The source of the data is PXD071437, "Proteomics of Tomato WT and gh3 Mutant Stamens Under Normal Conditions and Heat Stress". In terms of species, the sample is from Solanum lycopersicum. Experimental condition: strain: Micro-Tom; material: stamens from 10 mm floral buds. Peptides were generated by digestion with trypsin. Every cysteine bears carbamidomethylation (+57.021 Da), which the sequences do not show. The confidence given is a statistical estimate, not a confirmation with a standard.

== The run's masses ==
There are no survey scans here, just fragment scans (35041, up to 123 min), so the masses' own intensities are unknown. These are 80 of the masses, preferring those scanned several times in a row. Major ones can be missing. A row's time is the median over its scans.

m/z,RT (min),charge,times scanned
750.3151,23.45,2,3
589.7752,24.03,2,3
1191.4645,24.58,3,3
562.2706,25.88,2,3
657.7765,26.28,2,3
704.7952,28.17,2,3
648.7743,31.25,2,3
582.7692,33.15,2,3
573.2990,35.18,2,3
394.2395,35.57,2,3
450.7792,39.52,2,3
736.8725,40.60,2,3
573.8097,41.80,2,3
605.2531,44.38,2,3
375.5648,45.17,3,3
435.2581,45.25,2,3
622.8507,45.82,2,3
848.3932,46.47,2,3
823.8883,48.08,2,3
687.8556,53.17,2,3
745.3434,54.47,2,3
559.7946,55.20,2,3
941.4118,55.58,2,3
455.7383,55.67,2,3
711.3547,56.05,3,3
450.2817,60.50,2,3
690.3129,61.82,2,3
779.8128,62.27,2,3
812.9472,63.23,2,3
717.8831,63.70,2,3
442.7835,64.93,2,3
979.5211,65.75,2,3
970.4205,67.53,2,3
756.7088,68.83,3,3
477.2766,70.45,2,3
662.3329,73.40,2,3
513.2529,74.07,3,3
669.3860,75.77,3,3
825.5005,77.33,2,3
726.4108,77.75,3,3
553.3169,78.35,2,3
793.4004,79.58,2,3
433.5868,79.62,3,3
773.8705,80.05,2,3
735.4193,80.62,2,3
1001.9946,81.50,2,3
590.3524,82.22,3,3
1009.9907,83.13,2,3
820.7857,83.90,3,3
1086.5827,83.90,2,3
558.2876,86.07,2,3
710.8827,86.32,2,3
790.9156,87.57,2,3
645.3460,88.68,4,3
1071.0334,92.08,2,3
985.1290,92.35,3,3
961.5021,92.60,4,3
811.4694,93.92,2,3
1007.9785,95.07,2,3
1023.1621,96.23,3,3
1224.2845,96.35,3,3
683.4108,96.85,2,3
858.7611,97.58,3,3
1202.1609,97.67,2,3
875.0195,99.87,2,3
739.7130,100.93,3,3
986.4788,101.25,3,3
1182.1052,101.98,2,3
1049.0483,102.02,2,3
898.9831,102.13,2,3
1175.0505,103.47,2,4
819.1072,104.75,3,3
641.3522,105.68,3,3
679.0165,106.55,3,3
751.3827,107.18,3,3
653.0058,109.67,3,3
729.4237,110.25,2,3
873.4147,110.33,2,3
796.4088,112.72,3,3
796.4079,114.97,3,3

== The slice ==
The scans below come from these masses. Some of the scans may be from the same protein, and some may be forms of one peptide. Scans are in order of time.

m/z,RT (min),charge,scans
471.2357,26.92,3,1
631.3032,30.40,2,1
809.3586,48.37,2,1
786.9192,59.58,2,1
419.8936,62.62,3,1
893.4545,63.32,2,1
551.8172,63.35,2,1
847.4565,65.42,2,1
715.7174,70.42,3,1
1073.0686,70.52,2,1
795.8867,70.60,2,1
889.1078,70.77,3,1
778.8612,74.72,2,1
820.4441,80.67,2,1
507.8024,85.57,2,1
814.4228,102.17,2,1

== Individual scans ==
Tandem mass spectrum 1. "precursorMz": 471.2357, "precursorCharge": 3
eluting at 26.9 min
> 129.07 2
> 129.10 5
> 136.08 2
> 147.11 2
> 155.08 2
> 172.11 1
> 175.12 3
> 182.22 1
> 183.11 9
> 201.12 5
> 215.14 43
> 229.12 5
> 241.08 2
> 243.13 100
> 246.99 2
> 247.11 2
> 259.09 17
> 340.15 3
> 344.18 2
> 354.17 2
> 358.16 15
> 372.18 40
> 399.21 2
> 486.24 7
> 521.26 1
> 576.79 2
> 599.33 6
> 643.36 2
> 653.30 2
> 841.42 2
Best hit: LEQAENQLSHSR
Chance of being right: 0.99
Other candidates: n/a
Peak assignments: 175.12 y1+, 399.21 y3+, 486.24 y4+, 599.33 y5+, 841.42 y7+, 521.26 y9++, 243.13 b2+, 354.17 b3-NH3+, 215.14 a2+, 183.11 internal LS-H2O, 201.12 internal LS

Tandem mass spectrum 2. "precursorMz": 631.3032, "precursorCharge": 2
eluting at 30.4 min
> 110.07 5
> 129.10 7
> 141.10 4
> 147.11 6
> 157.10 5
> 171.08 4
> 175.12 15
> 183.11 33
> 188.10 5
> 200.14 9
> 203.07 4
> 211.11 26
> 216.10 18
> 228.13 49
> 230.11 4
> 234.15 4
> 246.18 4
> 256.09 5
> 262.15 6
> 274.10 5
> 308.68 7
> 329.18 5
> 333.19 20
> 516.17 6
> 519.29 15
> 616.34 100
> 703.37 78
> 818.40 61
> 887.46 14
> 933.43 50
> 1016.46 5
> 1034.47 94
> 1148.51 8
Best hit: LNTDDSPSVASR
Chance of being right: 0.99
Other candidates: n/a
Peak assignments: 175.12 y1+, 262.15 y2+, 333.19 y3+, 519.29 y5+, 616.34 y6+, 308.68 y6++, 703.37 y7+, 818.40 y8+, 933.43 y9+, 1034.47 y10+, 1148.51 y11+, 228.13 b2+, 329.18 b3+, 1016.46 y10-H2O+, 211.11 b2-NH3+, 200.14 a2+, 188.10 internal NT-CO, 203.07 internal DS, 216.10 internal NT

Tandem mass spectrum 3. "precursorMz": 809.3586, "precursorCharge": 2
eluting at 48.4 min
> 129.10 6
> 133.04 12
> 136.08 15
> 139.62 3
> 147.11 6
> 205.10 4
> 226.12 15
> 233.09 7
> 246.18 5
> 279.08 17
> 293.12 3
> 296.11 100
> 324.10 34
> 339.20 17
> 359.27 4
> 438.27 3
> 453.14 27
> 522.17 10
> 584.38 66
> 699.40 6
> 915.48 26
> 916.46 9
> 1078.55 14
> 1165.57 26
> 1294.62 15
Best hit: CYESYSEDPQIVK
Chance of being right: 0.99
Other candidates: n/a
Peak assignments: 147.11 y1+, 246.18 y2+, 359.27 y3+, 584.38 y5+, 699.40 y6+, 915.48 y8+, 1078.55 y9+, 1165.57 y10+, 1294.62 y11+, 324.10 b2+, 453.14 b3+, 129.10 y1-H2O+, 522.17 b4-H2O+, 133.04 a1+, 296.11 a2+, 226.12 internal PQ, 293.12 internal YE, 339.20 internal PQI, 438.27 internal PQIV, 136.08 imm(Y)

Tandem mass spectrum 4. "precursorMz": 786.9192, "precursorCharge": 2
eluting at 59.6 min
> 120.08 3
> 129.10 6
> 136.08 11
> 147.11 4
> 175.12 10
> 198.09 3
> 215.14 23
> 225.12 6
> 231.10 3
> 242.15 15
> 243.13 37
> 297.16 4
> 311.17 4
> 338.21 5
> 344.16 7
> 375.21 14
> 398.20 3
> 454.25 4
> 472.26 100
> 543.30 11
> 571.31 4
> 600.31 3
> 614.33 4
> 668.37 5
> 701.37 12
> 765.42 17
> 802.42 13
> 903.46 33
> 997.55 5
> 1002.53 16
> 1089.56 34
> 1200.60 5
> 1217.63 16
Best hit: ELIQSVTTSAAPPMK
Chance of being right: 0.99
Other candidates: n/a
Peak assignments: 147.11 y1+, 375.21 y3+, 472.26 y4+, 543.30 y5+, 614.33 y6+, 701.37 y7+, 802.42 y8+, 903.46 y9+, 1002.53 y10+, 1089.56 y11+, 1217.63 y12+, 243.13 b2+, 571.31 b5+, 129.10 y1-H2O+, 1200.60 y12-NH3+, 600.31 y12-H2O++, 225.12 b2-H2O+, 338.21 b3-H2O+, 215.14 a2+, 242.15 internal IQ

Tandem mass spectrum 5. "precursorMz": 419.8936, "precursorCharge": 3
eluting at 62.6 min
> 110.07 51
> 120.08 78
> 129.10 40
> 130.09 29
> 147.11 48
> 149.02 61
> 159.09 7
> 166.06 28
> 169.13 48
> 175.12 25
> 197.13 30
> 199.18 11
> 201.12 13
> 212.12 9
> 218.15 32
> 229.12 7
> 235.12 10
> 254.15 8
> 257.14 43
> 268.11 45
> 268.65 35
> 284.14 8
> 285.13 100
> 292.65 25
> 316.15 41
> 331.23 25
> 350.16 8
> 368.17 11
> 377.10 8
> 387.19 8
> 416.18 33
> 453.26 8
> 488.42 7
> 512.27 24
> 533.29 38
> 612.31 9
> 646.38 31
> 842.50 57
Best hit: MFHPVISDLAK
Chance of being right: 0.99
Other candidates: n/a
Peak assignments: 147.11 y1+, 218.15 y2+, 331.23 y3+, 533.29 y5+, 646.38 y6+, 842.50 y8+, 416.18 b3+, 129.10 y1-H2O+, 130.09 y1-NH3+, 201.12 y2-NH3+, 169.13 internal PV-CO, 197.13 internal PV, 229.12 internal DL, 235.12 internal HP, 257.14 internal FH-CO, 285.13 internal FH, 316.15 internal ISD, 387.19 internal SDLA, 512.27 internal PVISD, 110.07 imm(H), 120.08 imm(F)

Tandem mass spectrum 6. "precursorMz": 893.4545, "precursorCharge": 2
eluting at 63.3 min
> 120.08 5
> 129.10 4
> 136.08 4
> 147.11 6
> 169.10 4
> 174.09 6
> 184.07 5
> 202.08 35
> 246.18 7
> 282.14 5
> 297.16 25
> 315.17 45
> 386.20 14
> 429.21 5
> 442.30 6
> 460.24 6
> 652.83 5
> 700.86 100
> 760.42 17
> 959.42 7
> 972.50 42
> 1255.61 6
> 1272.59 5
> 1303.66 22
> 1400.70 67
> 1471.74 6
Best hit: NSIAPPSFPDGSSSPVVK
Chance of being right: 0.99
Other candidates: n/a
Peak assignments: 147.11 y1+, 246.18 y2+, 442.30 y4+, 760.42 y8+, 972.50 y10+, 1303.66 y13+, 1400.70 y14+, 700.86 y14++, 1471.74 y15+, 202.08 b2+, 315.17 b3+, 386.20 b4+, 129.10 y1-H2O+, 184.07 b2-H2O+, 297.16 b3-H2O+, 174.09 a2+, 169.10 internal AP, 282.14 internal PPS, 429.21 internal PPSF, 120.08 imm(F)

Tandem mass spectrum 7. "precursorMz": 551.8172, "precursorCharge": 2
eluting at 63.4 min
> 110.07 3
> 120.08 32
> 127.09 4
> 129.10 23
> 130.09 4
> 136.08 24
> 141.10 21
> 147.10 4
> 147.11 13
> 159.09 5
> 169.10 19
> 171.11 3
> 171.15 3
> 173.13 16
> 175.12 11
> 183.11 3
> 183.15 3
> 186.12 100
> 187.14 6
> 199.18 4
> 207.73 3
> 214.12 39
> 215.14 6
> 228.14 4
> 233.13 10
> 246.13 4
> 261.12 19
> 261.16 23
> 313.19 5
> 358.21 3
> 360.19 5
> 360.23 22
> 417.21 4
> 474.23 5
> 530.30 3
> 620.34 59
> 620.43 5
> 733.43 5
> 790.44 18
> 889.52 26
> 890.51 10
Best hit: NVVGIPYVGGK
Chance of being right: 0.99
Other candidates: n/a
Peak assignments: 147.11 y1+, 261.16 y3+, 360.23 y4+, 620.34 y6+, 733.43 y7+, 790.44 y8+, 889.52 y9+, 214.12 b2+, 313.19 b3+, 129.10 y1-H2O+, 130.09 y1-NH3+, 186.12 a2+, 171.11 internal GI, 233.13 internal PY-CO, 261.12 internal PY, 417.21 internal PYVG, 136.08 imm(Y)

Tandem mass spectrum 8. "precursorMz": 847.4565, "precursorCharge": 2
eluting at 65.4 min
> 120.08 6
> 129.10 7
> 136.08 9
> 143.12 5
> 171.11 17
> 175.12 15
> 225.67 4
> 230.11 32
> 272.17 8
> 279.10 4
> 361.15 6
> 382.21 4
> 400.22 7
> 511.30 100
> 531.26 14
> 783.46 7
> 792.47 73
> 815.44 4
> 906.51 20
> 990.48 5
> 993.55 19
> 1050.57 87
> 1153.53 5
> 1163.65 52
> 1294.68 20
Best hit: AVTQMLGSNPALPAAPR
Chance of being right: 0.99
Other candidates: n/a
Peak assignments: 175.12 y1+, 272.17 y2+, 511.30 y5+, 792.47 y8+, 906.51 y9+, 993.55 y10+, 1050.57 y11+, 1163.65 y12+, 1294.68 y13+, 171.11 b2+, 400.22 b4+, 531.26 b5+, 382.21 b4-H2O+, 143.12 a2+, 230.11 internal TQ, 361.15 internal TQM

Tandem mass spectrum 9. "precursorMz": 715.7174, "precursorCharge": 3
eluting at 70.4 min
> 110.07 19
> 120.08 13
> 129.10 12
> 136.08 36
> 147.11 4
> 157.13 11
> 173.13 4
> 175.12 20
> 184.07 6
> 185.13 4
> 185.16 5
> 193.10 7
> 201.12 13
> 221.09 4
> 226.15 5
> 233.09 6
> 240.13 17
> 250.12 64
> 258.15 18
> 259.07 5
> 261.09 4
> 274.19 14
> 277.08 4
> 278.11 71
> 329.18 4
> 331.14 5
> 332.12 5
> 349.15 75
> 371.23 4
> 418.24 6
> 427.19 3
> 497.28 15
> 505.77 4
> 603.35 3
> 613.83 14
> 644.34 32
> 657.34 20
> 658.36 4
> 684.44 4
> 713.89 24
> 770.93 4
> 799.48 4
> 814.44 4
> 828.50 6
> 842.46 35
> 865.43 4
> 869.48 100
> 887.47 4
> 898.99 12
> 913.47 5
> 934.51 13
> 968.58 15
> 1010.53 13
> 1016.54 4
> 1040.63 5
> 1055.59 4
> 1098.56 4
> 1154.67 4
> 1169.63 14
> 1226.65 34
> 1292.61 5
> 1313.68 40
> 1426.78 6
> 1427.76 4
Best hit: NYAIGSLLSGGGSVPKPEATAR
Chance of being right: 0.99
Other candidates: n/a
Peak assignments: 175.12 y1+, 418.24 y4+, 644.34 y6+, 869.48 y8+, 1055.59 y10+, 1169.63 y12+, 1226.65 y13+, 613.83 y13++, 1313.68 y14+, 657.34 y14++, 1426.78 y15+, 713.89 y15++, 842.46 y18++, 898.99 y19++, 934.51 y20++, 278.11 b2+, 349.15 b3+, 261.09 b2-NH3+, 331.14 b3-H2O+, 332.12 b3-NH3+, 814.44 b8-H2O+, 250.12 a2+, 157.13 internal AI-CO, 173.13 internal SL-CO, 185.13 internal AI, 201.12 internal SL, 226.15 internal PK, 240.13 internal IGS-H2O, 258.15 internal IGS, 329.18 internal AIGS, 371.23 internal IGSL, 136.08 imm(Y)

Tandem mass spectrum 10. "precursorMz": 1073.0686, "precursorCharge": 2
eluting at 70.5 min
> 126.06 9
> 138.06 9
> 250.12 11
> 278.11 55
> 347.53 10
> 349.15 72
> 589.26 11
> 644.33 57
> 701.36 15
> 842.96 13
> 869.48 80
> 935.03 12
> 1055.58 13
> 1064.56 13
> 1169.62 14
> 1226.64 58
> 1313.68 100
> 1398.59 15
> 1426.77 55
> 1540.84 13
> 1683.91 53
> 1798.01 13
The same neutral mass as scan 9, at another charge and at about the same time. The peaks in common include scan 9's b3+, y6+, y8+, y10+, y12+, y13+, y14+ and y15+.
Best hit: NYAIGSLLSGGGSVPKPEATAR
Chance of being right: 0.90
Other candidates: n/a
Peak assignments: 644.33 y6+, 869.48 y8+, 1055.58 y10+, 1169.62 y12+, 1226.64 y13+, 1313.68 y14+, 1426.77 y15+, 1683.91 y18+, 278.11 b2+, 349.15 b3+, 589.26 b6-NH3+, 701.36 b7-H2O+, 250.12 a2+, 1064.56 precursor-NH3++

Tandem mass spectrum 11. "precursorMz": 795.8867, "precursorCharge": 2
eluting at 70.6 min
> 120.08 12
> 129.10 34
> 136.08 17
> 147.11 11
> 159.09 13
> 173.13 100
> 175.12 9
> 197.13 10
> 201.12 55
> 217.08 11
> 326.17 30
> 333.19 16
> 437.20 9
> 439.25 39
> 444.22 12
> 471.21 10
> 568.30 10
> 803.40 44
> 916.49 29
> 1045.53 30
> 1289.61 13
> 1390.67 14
Best hit: SLTDEEINDLQWK
Chance of being right: 0.99
Other candidates: n/a
Peak assignments: 147.11 y1+, 333.19 y2+, 803.40 y6+, 916.49 y7+, 1045.53 y8+, 1289.61 y10+, 1390.67 y11+, 201.12 b2+, 129.10 y1-H2O+, 444.22 y3-NH3+, 173.13 a2+, 217.08 internal TD, 159.09 imm(W)

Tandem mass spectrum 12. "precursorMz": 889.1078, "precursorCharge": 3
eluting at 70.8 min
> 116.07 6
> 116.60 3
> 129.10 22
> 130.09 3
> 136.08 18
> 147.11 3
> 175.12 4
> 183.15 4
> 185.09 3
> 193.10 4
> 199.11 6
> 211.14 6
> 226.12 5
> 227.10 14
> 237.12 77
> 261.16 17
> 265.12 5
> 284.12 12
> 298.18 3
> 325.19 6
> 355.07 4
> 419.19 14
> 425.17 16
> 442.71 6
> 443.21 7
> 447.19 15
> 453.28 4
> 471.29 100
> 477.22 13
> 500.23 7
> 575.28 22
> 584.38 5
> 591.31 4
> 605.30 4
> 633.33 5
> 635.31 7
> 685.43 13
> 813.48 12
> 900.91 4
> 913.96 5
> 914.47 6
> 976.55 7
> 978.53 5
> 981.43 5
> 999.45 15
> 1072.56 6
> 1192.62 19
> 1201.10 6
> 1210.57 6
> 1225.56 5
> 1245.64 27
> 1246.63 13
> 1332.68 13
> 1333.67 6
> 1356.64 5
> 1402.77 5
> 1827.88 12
Best hit: TYPEGYKPPDDPISEYQTIPLNK
Chance of being right: 0.99
Other candidates: n/a
Peak assignments: 147.11 y1+, 261.16 y2+, 471.29 y4+, 584.38 y5+, 685.43 y6+, 813.48 y7+, 976.55 y8+, 1192.62 y10+, 1402.77 y12+, 913.96 y16++, 1201.10 y21++, 265.12 b2+, 129.10 y1-H2O+, 130.09 y1-NH3+, 453.28 y4-H2O+, 237.12 a2+, 183.15 internal PI-CO, 199.11 internal PE-CO, 211.14 internal PI, 227.10 internal PE, 284.12 internal PEG, 298.18 internal PIS, 325.19 internal PLN, 425.17 internal PPDD, 447.19 internal YPEG, 575.28 internal PEGYK, 635.31 internal PPDDPI, 136.08 imm(Y)

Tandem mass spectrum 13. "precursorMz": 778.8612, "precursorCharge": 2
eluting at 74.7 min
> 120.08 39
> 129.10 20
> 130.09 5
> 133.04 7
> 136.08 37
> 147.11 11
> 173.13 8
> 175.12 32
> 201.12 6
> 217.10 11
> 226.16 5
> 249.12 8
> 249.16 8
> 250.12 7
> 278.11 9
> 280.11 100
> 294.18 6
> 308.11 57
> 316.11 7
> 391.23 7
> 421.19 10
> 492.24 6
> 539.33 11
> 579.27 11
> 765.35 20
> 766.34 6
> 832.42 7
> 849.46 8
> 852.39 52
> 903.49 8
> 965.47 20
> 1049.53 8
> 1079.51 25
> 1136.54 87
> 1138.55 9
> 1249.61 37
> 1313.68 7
Best hit: CFIGNLSWSTSER
Chance of being right: 0.99
Other candidates: n/a
Peak assignments: 175.12 y1+, 492.24 y4+, 579.27 y5+, 765.35 y6+, 852.39 y7+, 965.47 y8+, 1079.51 y9+, 1136.54 y10+, 1249.61 y11+, 308.11 b2+, 421.19 b3+, 133.04 a1+, 280.11 a2+, 173.13 internal LS-CO, 201.12 internal LS, 120.08 imm(F)

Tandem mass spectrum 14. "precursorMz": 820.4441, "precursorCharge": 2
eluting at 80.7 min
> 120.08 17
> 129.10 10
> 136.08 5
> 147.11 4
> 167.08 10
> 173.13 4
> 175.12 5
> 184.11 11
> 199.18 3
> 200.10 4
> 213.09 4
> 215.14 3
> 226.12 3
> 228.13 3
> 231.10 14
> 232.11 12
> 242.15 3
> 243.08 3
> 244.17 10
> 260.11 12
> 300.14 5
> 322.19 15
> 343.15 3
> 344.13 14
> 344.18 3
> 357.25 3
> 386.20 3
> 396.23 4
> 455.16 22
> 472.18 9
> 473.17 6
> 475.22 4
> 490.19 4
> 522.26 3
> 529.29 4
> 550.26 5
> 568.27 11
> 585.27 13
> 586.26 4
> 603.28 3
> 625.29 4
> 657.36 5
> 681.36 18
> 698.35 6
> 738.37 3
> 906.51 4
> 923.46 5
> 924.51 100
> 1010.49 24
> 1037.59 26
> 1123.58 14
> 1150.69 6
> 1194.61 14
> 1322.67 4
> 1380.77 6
Best hit: QMTEIIPGLQGDLPK
Chance of being right: 0.90
Other candidates: n/a
Peak assignments: 147.11 y1+, 244.17 y2+, 357.25 y3+, 529.29 y5+, 657.36 y6+, 924.51 y9+, 1037.59 y10+, 1150.69 y11+, 1380.77 y13+, 260.11 b2+, 490.19 b4+, 603.28 b5+, 129.10 y1-H2O+, 906.51 y9-H2O+, 243.08 b2-NH3+, 343.15 b3-H2O+, 344.13 b3-NH3+, 472.18 b4-H2O+, 473.17 b4-NH3+, 585.27 b5-H2O+, 698.35 b6-H2O+, 232.11 a2+, 213.09 internal TE-H2O, 231.10 internal TE, 242.15 internal LQ, 344.18 internal TEI, 396.23 internal PGLQ, 475.22 internal MTEI, 568.27 internal PGLQGD
Probably co-isolated: MSVQALSGQITSDFR/2 at m/z 820.41, with 175.12 y1+, 322.19 y2+, 625.29 y5+, 923.46 y8+, 1010.49 y9+, 1123.58 y10+, 1194.61 y11+, 1322.67 y12+

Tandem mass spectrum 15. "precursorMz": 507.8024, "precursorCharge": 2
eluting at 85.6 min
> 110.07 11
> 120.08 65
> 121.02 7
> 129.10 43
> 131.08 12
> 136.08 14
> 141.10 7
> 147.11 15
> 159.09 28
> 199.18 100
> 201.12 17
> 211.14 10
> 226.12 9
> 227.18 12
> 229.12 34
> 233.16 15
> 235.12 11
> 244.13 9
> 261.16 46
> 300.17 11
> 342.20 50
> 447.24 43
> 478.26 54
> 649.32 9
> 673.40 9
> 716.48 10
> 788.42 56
Best hit: LLDLLWNK
Chance of being right: 0.99
Other candidates: n/a
Peak assignments: 147.11 y1+, 261.16 y2+, 447.24 y3+, 673.40 y5+, 788.42 y6+, 227.18 b2+, 342.20 b3+, 129.10 y1-H2O+, 244.13 y2-NH3+, 199.18 a2+, 201.12 internal LD-CO, 229.12 internal LD, 300.17 internal LW, 159.09 imm(W)

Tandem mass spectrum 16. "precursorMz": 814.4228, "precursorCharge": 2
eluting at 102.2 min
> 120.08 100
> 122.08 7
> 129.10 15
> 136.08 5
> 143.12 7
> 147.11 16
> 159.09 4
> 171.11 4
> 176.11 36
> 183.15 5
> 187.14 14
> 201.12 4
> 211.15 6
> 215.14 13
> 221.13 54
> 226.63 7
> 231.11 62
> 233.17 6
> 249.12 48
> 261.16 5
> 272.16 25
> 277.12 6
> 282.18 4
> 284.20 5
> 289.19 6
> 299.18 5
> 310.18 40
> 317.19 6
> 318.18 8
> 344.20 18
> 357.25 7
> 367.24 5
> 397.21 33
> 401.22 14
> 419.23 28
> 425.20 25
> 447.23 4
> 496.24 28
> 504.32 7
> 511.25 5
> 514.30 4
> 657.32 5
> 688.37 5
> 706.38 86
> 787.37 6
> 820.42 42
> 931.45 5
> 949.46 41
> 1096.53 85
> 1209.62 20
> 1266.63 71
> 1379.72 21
Best hit: FTLGLFENPLADYK
Chance of being right: 0.99
Other candidates: n/a
Peak assignments: 147.11 y1+, 310.18 y2+, 425.20 y3+, 496.24 y4+, 706.38 y6+, 820.42 y7+, 949.46 y8+, 1096.53 y9+, 1209.62 y10+, 1266.63 y11+, 1379.72 y12+, 249.12 b2+, 419.23 b4+, 129.10 y1-H2O+, 688.37 y6-H2O+, 931.45 y8-H2O+, 231.11 b2-H2O+, 344.20 b3-H2O+, 401.22 b4-H2O+, 514.30 b5-H2O+, 221.13 a2+, 143.12 internal LG-CO, 171.11 internal LG, 183.15 internal PL-CO, 187.14 internal TL-CO, 211.15 internal PL, 215.14 internal TL, 233.17 internal LF-CO, 261.16 internal LF, 272.16 internal TLG, 277.12 internal FE, 284.20 internal LGL, 318.18 internal GLF, 397.21 internal PLAD, 447.23 internal GLFE, 120.08 imm(F), 136.08 imm(Y)

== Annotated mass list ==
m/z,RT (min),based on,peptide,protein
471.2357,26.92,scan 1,LEQAENQLSHSR,csn5
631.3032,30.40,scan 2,LNTDDSPSVASR,Thioredoxin domain-containing protein (A0A3Q7ICA0)
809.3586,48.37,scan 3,CYESYSEDPQIVK,Uncharacterized protein (A0A3Q7J0Q3)
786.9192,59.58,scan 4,ELIQSVTTSAAPPMK,C3H1-type domain-containing protein (A0A3Q7EUP2)
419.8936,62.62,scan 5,MFHPVISDLAK,Thioredoxin domain-containing protein (A0A3Q7ICA0)
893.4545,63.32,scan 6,NSIAPPSFPDGSSSPVVK,C3H1-type domain-containing protein (A0A3Q7EUP2)
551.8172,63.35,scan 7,NVVGIPYVGGK,Uncharacterized protein (A0A3Q7J0Q3)
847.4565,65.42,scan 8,AVTQMLGSNPALPAAPR,C3H1-type domain-containing protein (A0A3Q7EUP2)
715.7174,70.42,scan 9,NYAIGSLLSGGGSVPKPEATAR,Uncharacterized protein (A0A3Q7J0Q3)
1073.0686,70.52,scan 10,NYAIGSLLSGGGSVPKPEATAR,Uncharacterized protein (A0A3Q7J0Q3)
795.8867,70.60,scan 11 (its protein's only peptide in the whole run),SLTDEEINDLQWK,phenylalanine--tRNA ligase (A0A3Q7GQZ9) (rests on one peptide)
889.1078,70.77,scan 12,TYPEGYKPPDDPISEYQTIPLNK,csn5
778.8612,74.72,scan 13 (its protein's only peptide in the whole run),CFIGNLSWSTSER,Uncharacterized protein (A0A3Q7IES7) (rests on one peptide)
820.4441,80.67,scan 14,QMTEIIPGLQGDLPK,Uncharacterized protein (A0A3Q7J0Q3)
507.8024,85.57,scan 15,LLDLLWNK,csn5
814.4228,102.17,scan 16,FTLGLFENPLADYK,Uncharacterized protein (A0A3Q7J0Q3)

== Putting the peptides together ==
- Scans 1, 12 and 15: 3 peptides of COP9 signalosome complex subunit CSN5 (csn5, A0A3Q7IT42). These scans cover residues 203-225, 252-259 and 288-299 of its 367 residues.
- Scans 2 and 5: 2 peptides of Thioredoxin domain-containing protein (LOC101261858, A0A3Q7ICA0). These scans cover residues 113-123 and 134-145 of its 183 residues.
- Scans 3, 7, 9, 10, 14 and 16: 5 peptides of Uncharacterized protein (A0A3Q7J0Q3). These scans cover residues 52-73, 131-169 and 325-338 of its 576 residues.
- Scans 4, 6 and 8: 3 peptides of C3H1-type domain-containing protein (LOC101262841, A0A3Q7EUP2). These scans cover residues 70-104 and 239-253 of its 296 residues.